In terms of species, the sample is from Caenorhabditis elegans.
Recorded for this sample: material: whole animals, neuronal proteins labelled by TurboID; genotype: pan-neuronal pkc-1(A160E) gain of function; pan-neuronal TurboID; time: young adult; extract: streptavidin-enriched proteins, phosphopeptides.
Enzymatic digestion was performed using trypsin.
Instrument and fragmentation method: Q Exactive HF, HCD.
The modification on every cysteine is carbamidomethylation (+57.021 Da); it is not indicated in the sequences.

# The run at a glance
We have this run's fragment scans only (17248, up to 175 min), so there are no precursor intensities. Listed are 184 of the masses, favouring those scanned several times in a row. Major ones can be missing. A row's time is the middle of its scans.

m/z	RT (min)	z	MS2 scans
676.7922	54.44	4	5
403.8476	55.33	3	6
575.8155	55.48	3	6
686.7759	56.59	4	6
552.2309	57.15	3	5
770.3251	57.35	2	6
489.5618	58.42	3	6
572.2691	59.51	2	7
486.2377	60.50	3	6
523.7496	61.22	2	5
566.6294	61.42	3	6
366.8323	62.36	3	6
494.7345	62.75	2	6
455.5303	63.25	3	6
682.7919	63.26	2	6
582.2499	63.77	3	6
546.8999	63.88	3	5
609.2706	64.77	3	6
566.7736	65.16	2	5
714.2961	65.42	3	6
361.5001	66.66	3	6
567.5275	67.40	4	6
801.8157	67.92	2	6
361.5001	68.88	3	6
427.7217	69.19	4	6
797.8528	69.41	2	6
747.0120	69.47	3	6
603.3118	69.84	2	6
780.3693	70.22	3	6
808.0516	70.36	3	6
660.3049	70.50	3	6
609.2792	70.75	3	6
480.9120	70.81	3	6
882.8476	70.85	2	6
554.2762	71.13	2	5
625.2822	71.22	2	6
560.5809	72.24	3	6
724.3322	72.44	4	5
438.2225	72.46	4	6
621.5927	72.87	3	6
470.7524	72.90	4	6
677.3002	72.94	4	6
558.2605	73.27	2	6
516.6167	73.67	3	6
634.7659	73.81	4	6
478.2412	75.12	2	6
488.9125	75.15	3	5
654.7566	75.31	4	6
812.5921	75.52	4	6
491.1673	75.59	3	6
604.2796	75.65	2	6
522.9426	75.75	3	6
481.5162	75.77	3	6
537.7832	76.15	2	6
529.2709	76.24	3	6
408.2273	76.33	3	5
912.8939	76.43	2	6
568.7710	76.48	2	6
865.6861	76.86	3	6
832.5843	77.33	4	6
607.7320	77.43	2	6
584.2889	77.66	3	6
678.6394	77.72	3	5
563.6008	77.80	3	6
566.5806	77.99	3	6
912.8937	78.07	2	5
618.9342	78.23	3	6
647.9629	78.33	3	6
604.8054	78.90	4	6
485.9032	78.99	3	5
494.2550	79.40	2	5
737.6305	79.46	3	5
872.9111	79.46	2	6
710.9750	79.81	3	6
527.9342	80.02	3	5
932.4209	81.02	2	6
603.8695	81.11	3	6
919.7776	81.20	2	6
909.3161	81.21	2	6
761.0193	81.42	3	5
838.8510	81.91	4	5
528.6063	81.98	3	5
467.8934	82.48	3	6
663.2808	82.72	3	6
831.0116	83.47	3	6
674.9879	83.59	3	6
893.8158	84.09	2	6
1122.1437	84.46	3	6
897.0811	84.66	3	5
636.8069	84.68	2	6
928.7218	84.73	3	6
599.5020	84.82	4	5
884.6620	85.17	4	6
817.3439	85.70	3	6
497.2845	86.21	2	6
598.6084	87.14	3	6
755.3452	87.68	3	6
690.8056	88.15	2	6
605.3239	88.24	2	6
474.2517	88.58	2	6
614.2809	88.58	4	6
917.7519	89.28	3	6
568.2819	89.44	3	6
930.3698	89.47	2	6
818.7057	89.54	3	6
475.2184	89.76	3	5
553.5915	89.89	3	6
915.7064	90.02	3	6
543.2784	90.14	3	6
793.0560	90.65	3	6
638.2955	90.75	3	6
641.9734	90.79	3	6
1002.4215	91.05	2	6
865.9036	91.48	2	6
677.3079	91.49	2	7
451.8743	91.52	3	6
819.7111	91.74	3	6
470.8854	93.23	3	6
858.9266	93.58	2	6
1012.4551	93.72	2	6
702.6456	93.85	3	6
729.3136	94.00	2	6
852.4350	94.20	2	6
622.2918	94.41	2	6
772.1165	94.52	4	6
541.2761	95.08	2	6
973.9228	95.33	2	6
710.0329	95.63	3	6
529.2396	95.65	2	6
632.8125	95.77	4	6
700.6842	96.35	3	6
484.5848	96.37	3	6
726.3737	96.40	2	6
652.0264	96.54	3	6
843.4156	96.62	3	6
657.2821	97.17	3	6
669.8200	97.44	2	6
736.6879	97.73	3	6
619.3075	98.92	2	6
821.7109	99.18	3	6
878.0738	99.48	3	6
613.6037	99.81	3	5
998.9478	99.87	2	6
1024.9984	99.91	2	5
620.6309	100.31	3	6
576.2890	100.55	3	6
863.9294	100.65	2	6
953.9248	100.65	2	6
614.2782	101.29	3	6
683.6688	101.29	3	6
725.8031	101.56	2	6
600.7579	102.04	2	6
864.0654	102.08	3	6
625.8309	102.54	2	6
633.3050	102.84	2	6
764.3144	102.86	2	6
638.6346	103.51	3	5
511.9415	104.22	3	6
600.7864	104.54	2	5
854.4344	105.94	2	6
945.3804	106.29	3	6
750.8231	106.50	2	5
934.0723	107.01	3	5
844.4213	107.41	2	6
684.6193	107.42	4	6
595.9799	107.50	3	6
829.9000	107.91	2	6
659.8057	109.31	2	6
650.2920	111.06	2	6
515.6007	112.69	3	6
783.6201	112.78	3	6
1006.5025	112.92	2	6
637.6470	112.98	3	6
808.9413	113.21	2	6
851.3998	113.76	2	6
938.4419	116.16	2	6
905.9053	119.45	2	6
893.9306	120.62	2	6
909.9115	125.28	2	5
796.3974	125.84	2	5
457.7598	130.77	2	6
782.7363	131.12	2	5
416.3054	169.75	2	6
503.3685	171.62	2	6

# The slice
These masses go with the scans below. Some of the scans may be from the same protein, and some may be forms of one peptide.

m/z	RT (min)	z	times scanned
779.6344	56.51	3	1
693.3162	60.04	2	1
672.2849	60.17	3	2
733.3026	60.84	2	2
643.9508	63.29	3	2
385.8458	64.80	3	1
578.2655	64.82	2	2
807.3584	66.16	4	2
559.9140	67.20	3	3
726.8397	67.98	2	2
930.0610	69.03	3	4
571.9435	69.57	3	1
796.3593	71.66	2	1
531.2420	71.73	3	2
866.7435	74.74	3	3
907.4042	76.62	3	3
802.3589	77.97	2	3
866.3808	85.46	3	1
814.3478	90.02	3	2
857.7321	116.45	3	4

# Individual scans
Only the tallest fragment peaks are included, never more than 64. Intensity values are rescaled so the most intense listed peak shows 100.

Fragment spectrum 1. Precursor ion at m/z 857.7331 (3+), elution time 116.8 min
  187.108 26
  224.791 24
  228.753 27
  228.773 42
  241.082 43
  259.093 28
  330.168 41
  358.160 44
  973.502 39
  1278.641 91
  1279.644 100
Best hit: [Acetyl]-TDVTS[Phospho]PVVDEKPCFGANPQIFK
Confidence: 55%
Ions assigned: 1278.64 (y11), 973.50 (y17^2+), 259.09 (b2 +[Acetyl]-TD), 358.16 (b3 +V), 241.08 (b2-H2O), 330.17 (a3), 1279.64 (y11 isotope)

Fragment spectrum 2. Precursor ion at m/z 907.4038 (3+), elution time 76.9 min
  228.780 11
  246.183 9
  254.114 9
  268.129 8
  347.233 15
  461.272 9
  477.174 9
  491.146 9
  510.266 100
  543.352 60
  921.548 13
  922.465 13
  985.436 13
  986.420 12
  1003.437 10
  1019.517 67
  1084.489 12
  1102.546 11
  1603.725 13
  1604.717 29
Best hit: [Acetyl]-T[Phospho]QQSDKDASVSETTTPPTT[Phospho]PVTVK
Confidence: 20%
Lower-ranked matches: [Acetyl]-TQQSDKDASVS[Phospho]ETTTPPTT[Phospho]PVTVK (15%); [Acetyl]-TQQSDKDASVSET[Phospho]TTPPTT[Phospho]PVTVK (10%); [Acetyl]-TQQSDKDASVSETTT[Phospho]PPTT[Phospho]PVTVK (10%)
The doubt is over which residue is modified.
Ions assigned under the best match: 246.18 (y2 +VK), 347.23 (y3 +T), 543.35 (y5 +PV), 922.47 (y8 +PTT[Phospho]), 1019.52 (y9 +P), 510.27 (y9^2+), 921.55 (y9-H3PO4), 461.27 (y9-H3PO4^2+), 1102.55 (y10-H2O), 254.11 (b2-H3PO4), 985.44 (b9-H3PO4), 1084.49 (b10-H3PO4), 1603.73 (b15-H3PO4), 477.17 (int(PPTT[Phospho]))

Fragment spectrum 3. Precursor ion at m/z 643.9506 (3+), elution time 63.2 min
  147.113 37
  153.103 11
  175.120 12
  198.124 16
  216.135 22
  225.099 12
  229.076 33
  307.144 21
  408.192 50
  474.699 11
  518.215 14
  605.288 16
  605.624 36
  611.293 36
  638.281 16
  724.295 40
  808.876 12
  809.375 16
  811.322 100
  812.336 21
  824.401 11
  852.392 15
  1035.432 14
Best hit: KSSLS[Phospho]QIASHSGGSDTCK
Confidence: 50%
Lower-ranked matches: KSS[Phospho]LSQIASHSGGSDTCK (40%); KS[Phospho]SLSQIASHSGGSDTCK (10%)
The doubt is over which residue is modified.
Ions assigned under the best match: 147.11 (y1 +K), 307.14 (y2 +C), 408.19 (y3 +T), 724.30 (y7), 811.32 (y8 +S), 474.70 (y9^2+ +H), 1035.43 (y10 +S), 518.22 (y10^2+), 216.14 (b2 +KS), 824.40 (b7), 808.88 (y16-H3PO4^2+), 852.39 (y17-H3PO4^2+), 198.12 (b2-H2O), 611.29 (precursor-H3PO4^3+), 638.28 (precursor-NH3^3+), 225.10 (int(SH)), 809.38 (y16-H3PO4^2+ isotope)

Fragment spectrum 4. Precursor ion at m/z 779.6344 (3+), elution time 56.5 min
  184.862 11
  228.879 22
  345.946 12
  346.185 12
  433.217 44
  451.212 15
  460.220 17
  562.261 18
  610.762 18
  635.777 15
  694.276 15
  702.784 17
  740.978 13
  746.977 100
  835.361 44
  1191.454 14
Best hit: RFEENKDEGDS[Phospho]DGSEESGNR
Confidence: 90%
Ions assigned: 346.19 (y3 +GNR), 835.36 (y8), 433.22 (b3 +RFE), 562.26 (b4 +E), 460.22 (b7^2+ +NKD), 610.76 (b10^2+ +EGD), 1191.45 (y12-H3PO4), 451.21 (b7-H2O^2+), 702.78 (b12-H3PO4^2+), 746.98 (precursor-H3PO4^3+)

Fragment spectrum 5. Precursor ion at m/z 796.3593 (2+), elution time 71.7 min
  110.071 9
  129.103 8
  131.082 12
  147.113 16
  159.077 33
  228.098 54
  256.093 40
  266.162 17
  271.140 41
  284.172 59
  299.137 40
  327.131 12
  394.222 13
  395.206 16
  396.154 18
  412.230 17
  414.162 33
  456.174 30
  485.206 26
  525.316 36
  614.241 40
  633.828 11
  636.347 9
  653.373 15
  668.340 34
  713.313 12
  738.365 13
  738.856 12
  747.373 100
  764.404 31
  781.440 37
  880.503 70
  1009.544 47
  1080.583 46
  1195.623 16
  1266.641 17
Best hit: SAS[Phospho]ADAEVQQLQHK
Confidence: 99%
Ions assigned: 147.11 (y1 +K), 284.17 (y2 +H), 412.23 (y3 +Q), 525.32 (y4 +L), 653.37 (y5 +Q), 781.44 (y6 +Q), 880.50 (y7 +V), 1009.54 (y8 +E), 1080.58 (y9 +A), 1195.62 (y10 +D), 1266.64 (y11 +A), 633.83 (y11^2+), 159.08 (b2 +SA), 129.10 (y1-H2O), 266.16 (y2-H2O), 394.22 (y3-H2O), 395.21 (y3-NH3), 636.35 (y5-NH3), 764.40 (y6-NH3), 668.34 (y12-H3PO4^2+), 228.10 (b3-H3PO4), 299.14 (b4-H3PO4), 414.16 (b5-H3PO4), 485.21 (b6-H3PO4), 614.24 (b7-H3PO4), 713.31 (b8-H3PO4), 131.08 (a2), 747.37 (precursor-H3PO4^2+), 110.07 (immonium H)

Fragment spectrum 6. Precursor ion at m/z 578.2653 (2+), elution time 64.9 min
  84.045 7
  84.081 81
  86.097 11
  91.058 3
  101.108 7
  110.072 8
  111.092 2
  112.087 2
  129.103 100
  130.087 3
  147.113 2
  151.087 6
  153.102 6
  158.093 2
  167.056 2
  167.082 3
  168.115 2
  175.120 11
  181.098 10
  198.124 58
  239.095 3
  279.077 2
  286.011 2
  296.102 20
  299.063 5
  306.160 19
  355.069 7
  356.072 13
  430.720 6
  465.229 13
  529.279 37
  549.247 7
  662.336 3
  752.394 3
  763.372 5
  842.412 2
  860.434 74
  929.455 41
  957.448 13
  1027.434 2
Best hit: KS[Phospho]PTLNEMR
Confidence: 99%
Ions assigned: 175.12 (y1 +R), 306.16 (y2 +M), 549.25 (y4 +NE), 662.34 (y5 +L), 763.37 (y6 +T), 860.43 (y7 +P), 430.72 (y7^2+), 1027.43 (y8 +S[Phospho]), 296.10 (b2 +KS[Phospho]), 158.09 (y1-NH3), 929.46 (y8-H3PO4), 465.23 (y8-H3PO4^2+), 198.12 (b2-H3PO4), 279.08 (b2-NH3), 239.10 (b4-NH3^2+), 752.39 (b7-H3PO4), 101.11 (a1), 529.28 (precursor-H3PO4^2+), 84.05 (immonium E-H2O), 84.08 (immonium K-NH3), 86.10 (immonium L/I), 112.09 (immonium R-NH3)

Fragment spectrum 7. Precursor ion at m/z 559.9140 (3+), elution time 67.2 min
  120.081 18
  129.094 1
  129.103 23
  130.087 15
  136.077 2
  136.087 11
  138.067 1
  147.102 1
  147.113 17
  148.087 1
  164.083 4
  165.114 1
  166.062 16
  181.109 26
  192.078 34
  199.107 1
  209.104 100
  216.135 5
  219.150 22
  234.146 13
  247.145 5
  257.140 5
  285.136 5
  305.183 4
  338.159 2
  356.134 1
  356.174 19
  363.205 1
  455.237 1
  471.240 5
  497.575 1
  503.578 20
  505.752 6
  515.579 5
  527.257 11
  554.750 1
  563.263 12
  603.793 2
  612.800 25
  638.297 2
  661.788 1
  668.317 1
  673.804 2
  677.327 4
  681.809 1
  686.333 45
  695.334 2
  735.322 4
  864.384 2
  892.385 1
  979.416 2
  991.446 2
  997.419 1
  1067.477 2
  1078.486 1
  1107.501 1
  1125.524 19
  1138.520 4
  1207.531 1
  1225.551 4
Best hit: AHFVDS[Phospho]SERYTASK
Confidence: 95%
Ions assigned: 147.11 (y1 +K), 234.15 (y2 +S), 305.18 (y3 +A), 363.21 (y6^2+ +RYT), 471.24 (y8^2+ +SE), 661.79 (y11^2+ +VDS[Phospho]), 735.32 (y12^2+ +F), 209.10 (b2 +AH), 356.17 (b3 +F), 455.24 (b4 +V), 129.10 (y1-H2O), 130.09 (y1-NH3), 216.14 (y2-H2O), 505.75 (y9-H3PO4^2+), 1125.52 (y10-H3PO4), 563.26 (y10-H3PO4^2+), 612.80 (y11-H3PO4^2+), 686.33 (y12-H3PO4^2+), 338.16 (b3-H2O), 638.30 (b11-H3PO4^2+), 181.11 (a2), 527.26 (precursor-H3PO4^3+), 219.15 (int(FV-CO)), 247.15 (int(FV)), 257.14 (int(HF-CO)), 285.14 (int(HF)), 120.08 (immonium F), 136.08 (immonium Y)

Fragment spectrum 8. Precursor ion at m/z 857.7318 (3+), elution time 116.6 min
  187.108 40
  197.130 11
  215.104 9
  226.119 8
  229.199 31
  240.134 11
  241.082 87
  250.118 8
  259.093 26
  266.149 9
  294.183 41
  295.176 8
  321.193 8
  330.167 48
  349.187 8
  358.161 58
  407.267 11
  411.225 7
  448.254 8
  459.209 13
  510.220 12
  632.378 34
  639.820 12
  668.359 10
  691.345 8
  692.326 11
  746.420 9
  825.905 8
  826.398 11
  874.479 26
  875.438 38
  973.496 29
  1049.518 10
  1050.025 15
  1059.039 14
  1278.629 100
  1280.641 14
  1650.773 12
Best hit: [Acetyl]-TDVTS[Phospho]PVVDEKPCFGANPQIFK
Confidence: 99%
Ions assigned: 294.18 (y2 +FK), 407.27 (y3 +I), 632.38 (y5 +PQ), 746.42 (y6 +N), 874.48 (y8 +GA), 1278.63 (y11 +PCF), 639.82 (y11^2+), 825.91 (y14^2+ +DEK), 875.44 (y15^2+ +V), 973.50 (y17^2+ +PV), 259.09 (b2 +[Acetyl]-TD), 358.16 (b3 +V), 459.21 (b4 +T), 241.08 (b2-H2O), 330.17 (a3), 187.11 (int(DV-CO)), 197.13 (int(PV)), 215.10 (int(DV)), 226.12 (int(PQ)), 411.23 (int(PVVD)), 668.36 (int(PVVDEK))

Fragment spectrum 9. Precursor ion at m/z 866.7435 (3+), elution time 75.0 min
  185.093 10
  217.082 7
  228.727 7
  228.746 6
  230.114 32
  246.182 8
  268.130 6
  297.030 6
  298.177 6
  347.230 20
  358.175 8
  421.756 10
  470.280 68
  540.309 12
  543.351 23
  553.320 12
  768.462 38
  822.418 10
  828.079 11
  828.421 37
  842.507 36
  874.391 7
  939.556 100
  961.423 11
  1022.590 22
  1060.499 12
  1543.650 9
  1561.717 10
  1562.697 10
Best hit: TQQSDKDASVSETTT[Phospho]PPTTPVTVK
Confidence: 55%
Lower-ranked matches: TQQSDKDASVSET[Phospho]TTPPTTPVTVK (15%); TQQSDKDASVS[Phospho]ETTTPPTTPVTVK (10%); TQQSDKDASVSETT[Phospho]TPPTTPVTVK (5%)
The doubt is over which residue is modified.
Ions assigned under the best match: 246.18 (y2 +VK), 347.23 (y3 +T), 543.35 (y5 +PV), 842.51 (y8 +PTT), 421.76 (y8^2+), 939.56 (y9 +P), 470.28 (y9^2+), 230.11 (b2 +TQ), 358.18 (b3 +Q), 874.39 (b8), 961.42 (b9 +S), 1060.50 (b10 +V), 1022.59 (y10-H3PO4), 1561.72 (b15-H3PO4), 217.08 (int(SE)), 298.18 (int(TPV))

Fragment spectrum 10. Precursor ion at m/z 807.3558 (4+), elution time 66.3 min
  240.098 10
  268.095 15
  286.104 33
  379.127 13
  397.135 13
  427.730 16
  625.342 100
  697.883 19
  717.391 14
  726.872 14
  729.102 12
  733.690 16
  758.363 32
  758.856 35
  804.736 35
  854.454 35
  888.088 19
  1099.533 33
Best hit: ES[Phospho]SESSQTIDDNDSEKGGGQLKHENTVVR
Confidence: 15%
Lower-ranked matches: ESS[Phospho]ESSQTIDDNDSEKGGGQLKHENTVVR (15%); ESSESS[Phospho]QTIDDNDSEKGGGQLKHENTVVR (10%); ESSES[Phospho]SQTIDDNDSEKGGGQLKHENTVVR (10%)
The doubt is over which residue is modified.
Ions assigned under the best match: 717.39 (y6), 854.45 (y7 +H), 427.73 (y7^2+), 697.88 (y13^2+), 1099.53 (y20^2+), 804.74 (y22^3+ +TI), 286.10 (b3-H3PO4)

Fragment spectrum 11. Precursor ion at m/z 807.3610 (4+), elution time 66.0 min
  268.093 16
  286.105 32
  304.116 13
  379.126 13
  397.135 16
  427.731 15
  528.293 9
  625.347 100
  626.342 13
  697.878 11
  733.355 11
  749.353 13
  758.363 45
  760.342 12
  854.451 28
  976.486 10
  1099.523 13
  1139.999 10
Best hit: ESSESS[Phospho]QTIDDNDSEKGGGQLKHENTVVR
Confidence: 20%
Lower-ranked matches: ES[Phospho]SESSQTIDDNDSEKGGGQLKHENTVVR (10%); ESSES[Phospho]SQTIDDNDSEKGGGQLKHENTVVR (10%); ESS[Phospho]ESSQTIDDNDSEKGGGQLKHENTVVR (10%)
The doubt is over which residue is modified.
Ions assigned under the best match: 854.45 (y7), 427.73 (y7^2+), 697.88 (y13^2+), 1099.52 (y20^2+), 733.36 (y20^3+), 304.12 (b3 +ESS), 286.11 (b3-H2O)

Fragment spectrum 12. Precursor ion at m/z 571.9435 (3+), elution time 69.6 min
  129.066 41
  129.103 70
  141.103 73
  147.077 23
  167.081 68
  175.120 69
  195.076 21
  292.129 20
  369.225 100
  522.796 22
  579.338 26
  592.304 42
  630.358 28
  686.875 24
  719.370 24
Best hit: S[Phospho]SSTNLSAQKQDIVR
Confidence: 30%
Lower-ranked matches: SSS[Phospho]TNLSAQKQDIVR (25%); SS[Phospho]STNLSAQKQDIVR (25%)
The doubt is over which residue is modified.
Ions assigned under the best match: 175.12 (y1 +R), 630.36 (y5), 522.80 (y9^2+), 579.34 (y10^2+ +L)

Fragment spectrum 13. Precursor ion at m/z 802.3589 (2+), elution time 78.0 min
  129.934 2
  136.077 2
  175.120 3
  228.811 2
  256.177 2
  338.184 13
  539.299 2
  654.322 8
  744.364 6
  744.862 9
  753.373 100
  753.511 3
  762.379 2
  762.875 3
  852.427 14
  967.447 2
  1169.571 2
Best hit: RVS[Phospho]VDDGAGSIEYR
Confidence: 90%
Ions assigned: 175.12 (y1 +R), 338.18 (y2 +Y), 852.43 (y8), 967.45 (y9 +D), 256.18 (b2 +RV), 539.30 (b5-H3PO4), 654.32 (b6-H3PO4), 753.37 (precursor-H3PO4^2+), 136.08 (immonium Y)

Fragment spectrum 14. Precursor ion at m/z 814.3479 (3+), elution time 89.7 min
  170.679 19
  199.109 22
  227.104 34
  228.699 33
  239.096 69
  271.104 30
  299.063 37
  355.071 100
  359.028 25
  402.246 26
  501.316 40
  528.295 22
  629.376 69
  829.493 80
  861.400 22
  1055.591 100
Best hit: SNSICDQDS[Phospho]PSDPESLQVQVR
Confidence: 50%
Lower-ranked matches: S[Phospho]NSICDQDSPSDPESLQVQVR (20%); SNS[Phospho]ICDQDSPSDPESLQVQVR (10%); SNSICDQDSPS[Phospho]DPESLQVQVR (10%)
The doubt is over which residue is modified.
Ions assigned under the best match: 402.25 (y3 +QVR), 501.32 (y4 +V), 629.38 (y5 +Q), 829.49 (y7 +SL), 1055.59 (y9 +PE), 528.30 (y9^2+), 271.10 (b3-H2O), 199.11 (int(PE-CO)), 227.10 (int(PE))

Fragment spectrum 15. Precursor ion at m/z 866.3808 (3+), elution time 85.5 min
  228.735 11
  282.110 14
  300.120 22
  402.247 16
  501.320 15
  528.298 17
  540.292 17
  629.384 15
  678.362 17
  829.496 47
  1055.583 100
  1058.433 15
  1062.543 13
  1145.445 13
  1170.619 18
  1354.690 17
Best hit: RSNS[Phospho]ICDQDSPSDPESLQVQVR
Confidence: 45%
Lower-ranked matches: RS[Phospho]NSICDQDSPSDPESLQVQVR (40%)
The doubt is over which residue is modified.
Ions assigned under the best match: 402.25 (y3 +QVR), 501.32 (y4 +V), 629.38 (y5 +Q), 829.50 (y7 +SL), 1055.58 (y9 +PE), 528.30 (y9^2+), 1170.62 (y10 +D), 1354.69 (y12 +PS), 540.29 (b5-H3PO4), 1058.43 (b9-H3PO4), 1145.45 (b10-H3PO4), 282.11 (int(DSP-H2O)), 300.12 (int(DSP))

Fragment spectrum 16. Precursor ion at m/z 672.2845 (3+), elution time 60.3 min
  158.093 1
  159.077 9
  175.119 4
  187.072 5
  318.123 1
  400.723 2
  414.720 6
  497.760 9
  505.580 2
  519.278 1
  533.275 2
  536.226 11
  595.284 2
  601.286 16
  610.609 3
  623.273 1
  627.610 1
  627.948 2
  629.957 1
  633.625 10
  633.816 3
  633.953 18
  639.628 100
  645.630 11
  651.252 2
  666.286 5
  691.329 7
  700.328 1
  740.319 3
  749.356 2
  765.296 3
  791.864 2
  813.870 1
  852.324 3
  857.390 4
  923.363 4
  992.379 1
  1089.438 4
Best hit: DASELRRPS[Phospho]ASNDSNCR
Confidence: 98%
Ions assigned: 175.12 (y1 +R), 536.23 (y4 +SNC), 651.25 (y5 +D), 765.30 (y6 +N), 852.32 (y7 +S), 923.36 (y8 +A), 187.07 (b2 +DA), 414.72 (b7^2+), 740.32 (b13^2+), 158.09 (y1-NH3), 318.12 (y2-NH3), 992.38 (y9-H3PO4), 1089.44 (y10-H3PO4), 623.27 (y11-H3PO4^2+), 497.76 (b9-H3PO4^2+), 533.28 (b10-H3PO4^2+), 633.82 (b12-H3PO4^2+), 691.33 (b13-H3PO4^2+), 791.86 (b15-H3PO4^2+), 159.08 (a2), 639.63 (precursor-H3PO4^3+), 666.29 (precursor-H2O^3+)

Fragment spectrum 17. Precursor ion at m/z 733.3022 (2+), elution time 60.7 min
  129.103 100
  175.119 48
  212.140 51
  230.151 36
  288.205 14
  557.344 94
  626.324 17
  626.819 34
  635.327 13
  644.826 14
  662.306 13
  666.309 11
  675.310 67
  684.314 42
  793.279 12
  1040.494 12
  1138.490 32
Best hit: KTSEES[Phospho]S[Phospho]PTAIR
Confidence: 55%
Lower-ranked matches: KTS[Phospho]EESS[Phospho]PTAIR (25%); KTS[Phospho]EES[Phospho]SPTAIR (5%)
The doubt is over which residue is modified.
Ions assigned under the best match: 175.12 (y1 +R), 288.21 (y2 +I), 557.34 (y5 +PTA), 230.15 (b2 +KT), 1138.49 (y10-H3PO4), 212.14 (b2-H2O), 684.31 (precursor-H3PO4^2+)

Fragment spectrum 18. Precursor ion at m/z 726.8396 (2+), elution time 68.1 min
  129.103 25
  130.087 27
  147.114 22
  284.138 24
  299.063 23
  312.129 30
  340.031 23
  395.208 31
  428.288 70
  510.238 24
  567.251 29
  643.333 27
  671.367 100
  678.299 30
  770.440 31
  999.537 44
Best hit: TS[Phospho]NATQVDQPLAK
Confidence: 65%
Lower-ranked matches: T[Phospho]SNATQVDQPLAK (20%)
The doubt is over which residue is modified.
Ions assigned under the best match: 147.11 (y1 +K), 428.29 (y4 +PLA), 671.37 (y6 +DQ), 770.44 (y7 +V), 999.54 (y9 +TQ), 129.10 (y1-H2O), 130.09 (y1-NH3)

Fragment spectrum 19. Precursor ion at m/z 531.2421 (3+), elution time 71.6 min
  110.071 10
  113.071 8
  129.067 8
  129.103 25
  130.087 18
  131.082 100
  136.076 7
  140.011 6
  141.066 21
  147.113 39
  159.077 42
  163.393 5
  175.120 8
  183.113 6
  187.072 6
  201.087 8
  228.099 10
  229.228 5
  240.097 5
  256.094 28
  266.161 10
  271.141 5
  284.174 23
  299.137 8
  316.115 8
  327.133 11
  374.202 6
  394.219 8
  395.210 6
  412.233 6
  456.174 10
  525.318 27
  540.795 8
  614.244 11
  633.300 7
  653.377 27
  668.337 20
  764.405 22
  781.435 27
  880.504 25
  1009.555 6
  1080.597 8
Same neutral mass as scan 5, in a different charge state and at about the same time. Shared peaks include scan 5's y1, y2, y3, y4, y5, y6, y7 and y8.
Best hit: SAS[Phospho]ADAEVQQLQHK
Confidence: 95%
Ions assigned: 147.11 (y1 +K), 284.17 (y2 +H), 412.23 (y3 +Q), 525.32 (y4 +L), 653.38 (y5 +Q), 781.44 (y6 +Q), 880.50 (y7 +V), 1009.56 (y8 +E), 540.80 (y9^2+ +A), 159.08 (b2 +SA), 129.10 (y1-H2O), 130.09 (y1-NH3), 266.16 (y2-H2O), 394.22 (y3-H2O), 395.21 (y3-NH3), 764.41 (y6-NH3), 668.34 (y12-H3PO4^2+), 141.07 (b2-H2O), 228.10 (b3-H3PO4), 299.14 (b4-H3PO4), 614.24 (b7-H3PO4), 131.08 (a2), 187.07 (int(AD)), 201.09 (int(AE)), 316.12 (int(DAE)), 110.07 (immonium H)

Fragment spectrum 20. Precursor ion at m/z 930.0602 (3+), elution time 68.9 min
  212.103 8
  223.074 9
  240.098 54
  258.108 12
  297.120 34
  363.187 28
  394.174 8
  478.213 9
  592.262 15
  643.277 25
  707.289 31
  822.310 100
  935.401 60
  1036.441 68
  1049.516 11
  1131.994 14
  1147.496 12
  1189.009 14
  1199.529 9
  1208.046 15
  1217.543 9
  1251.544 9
Best hit: EQGPPSTIKESS[Phospho]ESSQTIDDNDSEK
Confidence: 20%
Lower-ranked matches: EQGPPSTIKES[Phospho]SESSQTIDDNDSEK (20%); EQGPPSTIKESSES[Phospho]SQTIDDNDSEK (15%); EQGPPST[Phospho]IKESSESSQTIDDNDSEK (15%)
The doubt is over which residue is modified.
Ions assigned under the best match: 363.19 (y3 +SEK), 478.21 (y4 +D), 592.26 (y5 +N), 707.29 (y6 +D), 822.31 (y7 +D), 935.40 (y8 +I), 1036.44 (y9 +T), 1251.54 (y11 +SQ), 1189.01 (y21^2+), 258.11 (b2 +EQ), 1147.50 (y10-NH3), 240.10 (b2-H2O), 297.12 (b3-H2O), 394.17 (b4-H2O), 1049.52 (b10-H2O), 1208.05 (b23-H3PO4^2+)

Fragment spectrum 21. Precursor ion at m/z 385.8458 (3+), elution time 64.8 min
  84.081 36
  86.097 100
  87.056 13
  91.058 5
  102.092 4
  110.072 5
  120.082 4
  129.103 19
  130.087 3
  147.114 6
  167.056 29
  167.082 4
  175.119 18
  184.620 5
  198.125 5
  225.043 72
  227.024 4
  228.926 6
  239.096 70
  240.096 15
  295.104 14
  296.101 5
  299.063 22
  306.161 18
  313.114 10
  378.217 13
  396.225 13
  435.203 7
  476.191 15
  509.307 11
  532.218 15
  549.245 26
The same neutral mass as scan 6, in a different charge state and at about the same time. Recurring here: that scan's b2, y1, y2 and y4.
Best hit: KS[Phospho]PTLNEMR
Confidence: 99%
Ions assigned: 175.12 (y1 +R), 306.16 (y2 +M), 435.20 (y3 +E), 549.25 (y4 +N), 296.10 (b2 +KS[Phospho]), 532.22 (y4-NH3), 198.13 (b2-H3PO4), 396.23 (b4-H3PO4), 476.19 (b4-H2O), 509.31 (b5-H3PO4), 84.08 (immonium K-NH3), 86.10 (immonium L/I), 87.06 (immonium N)

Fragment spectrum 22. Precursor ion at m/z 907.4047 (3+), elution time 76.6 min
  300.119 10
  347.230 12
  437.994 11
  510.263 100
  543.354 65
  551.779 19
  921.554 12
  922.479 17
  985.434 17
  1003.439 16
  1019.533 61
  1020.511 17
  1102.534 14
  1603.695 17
Best hit: [Acetyl]-TQQSDKDASVS[Phospho]ETTTPPTT[Phospho]PVTVK
Confidence: 15%
Lower-ranked matches: [Acetyl]-TQQSDKDASVSETTT[Phospho]PPTT[Phospho]PVTVK (10%); [Acetyl]-TQQSDKDASVSET[Phospho]TTPPTT[Phospho]PVTVK (10%); [Acetyl]-TQQSDKDASVS[Phospho]ETTTPPT[Phospho]TPVTVK (5%)
The doubt is over which residue is modified.
Ions assigned under the best match: 347.23 (y3 +TVK), 543.35 (y5 +PV), 922.48 (y8 +PTT[Phospho]), 1019.53 (y9 +P), 510.26 (y9^2+), 1003.44 (b9), 921.55 (y9-H3PO4), 1102.53 (y10-H2O), 551.78 (y10-H2O^2+), 985.43 (b9-H2O), 1603.70 (b15-H3PO4)

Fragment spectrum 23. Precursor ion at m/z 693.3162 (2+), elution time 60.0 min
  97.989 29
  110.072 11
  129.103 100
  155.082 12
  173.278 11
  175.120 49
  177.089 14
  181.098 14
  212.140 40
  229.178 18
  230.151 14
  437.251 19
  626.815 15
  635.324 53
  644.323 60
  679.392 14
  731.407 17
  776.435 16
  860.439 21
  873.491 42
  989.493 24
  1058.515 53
Best hit: KTS[Phospho]EESSPTAIR
Confidence: 90%
Ions assigned: 175.12 (y1 +R), 731.41 (y7), 989.49 (y9 +EE), 230.15 (b2 +KT), 1058.52 (y10-H3PO4), 212.14 (b2-H2O)

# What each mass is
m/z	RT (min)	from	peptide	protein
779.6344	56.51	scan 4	RFEENKDEGDS[Phospho]DGSEESGNR	chd-7
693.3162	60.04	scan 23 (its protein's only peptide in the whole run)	KTS[Phospho]EESSPTAIR	efa-6 (rests on one peptide)
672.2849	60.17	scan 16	DASELRRPS[Phospho]ASNDSNCR	acy-1
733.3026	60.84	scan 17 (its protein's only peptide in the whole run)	KTSEES[Phospho]S[Phospho]PTAIR (site uncertain)	efa-6 (rests on one peptide)
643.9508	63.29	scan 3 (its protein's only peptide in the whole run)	KSSLS[Phospho]QIASHSGGSDTCK (site uncertain)	nhr-119 (rests on one peptide)
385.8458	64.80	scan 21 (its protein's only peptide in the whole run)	KS[Phospho]PTLNEMR	epn-1 (rests on one peptide)
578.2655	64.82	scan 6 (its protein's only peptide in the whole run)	KS[Phospho]PTLNEMR	epn-1 (rests on one peptide)
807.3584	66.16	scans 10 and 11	ESSESS[Phospho]QTIDDNDSEKGGGQLKHENTVVR (only a guess)	unc-43, if the peptide is right
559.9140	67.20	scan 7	AHFVDS[Phospho]SERYTASK	acy-1
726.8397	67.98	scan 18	TS[Phospho]NATQVDQPLAK (site uncertain)	acy-1
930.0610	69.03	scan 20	EQGPPSTIKESS[Phospho]ESSQTIDDNDSEK (only a guess)	unc-43, if the peptide is right
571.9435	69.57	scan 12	S[Phospho]SSTNLSAQKQDIVR (site uncertain)	unc-43
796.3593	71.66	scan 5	SAS[Phospho]ADAEVQQLQHK	chd-7
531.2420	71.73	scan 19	SAS[Phospho]ADAEVQQLQHK	chd-7
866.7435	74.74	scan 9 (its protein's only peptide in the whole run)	TQQSDKDASVSETTT[Phospho]PPTTPVTVK (site uncertain)	lelo-1 (rests on one peptide)
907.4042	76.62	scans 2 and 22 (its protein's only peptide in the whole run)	[Acetyl]-T[Phospho]QQSDKDASVSETTTPPTT[Phospho]PVTVK (only a guess)	lelo-1, if the peptide is right (rests on one peptide)
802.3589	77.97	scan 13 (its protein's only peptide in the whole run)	RVS[Phospho]VDDGAGSIEYR	fib-1 (rests on one peptide)
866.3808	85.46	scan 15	RSNS[Phospho]ICDQDSPSDPESLQVQVR (site uncertain)	Uncharacterized protein (Q7YTL1)
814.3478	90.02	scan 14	SNSICDQDS[Phospho]PSDPESLQVQVR (site uncertain)	Uncharacterized protein (Q7YTL1)
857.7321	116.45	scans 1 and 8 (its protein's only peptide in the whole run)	[Acetyl]-TDVTS[Phospho]PVVDEKPCFGANPQIFK	tes-1 (rests on one peptide)

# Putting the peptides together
- Scans 4, 5 and 19: 2 peptides of Chromodomain and Helicase Domain protein (chd-7, O61845). These scans cover residues 329-342 and 1794-1813 of its 2967 residues.
- Scans 7, 16 and 18: 3 peptides of adenylate cyclase (acy-1, Q19523). These scans cover residues 270-299 and 727-740 of its 1253 residues.
- Scans 14 and 15: 2 peptides of Uncharacterized protein (CELE_K01F9.2, Q7YTL1). These scans cover residues 16-37 of its 259 residues.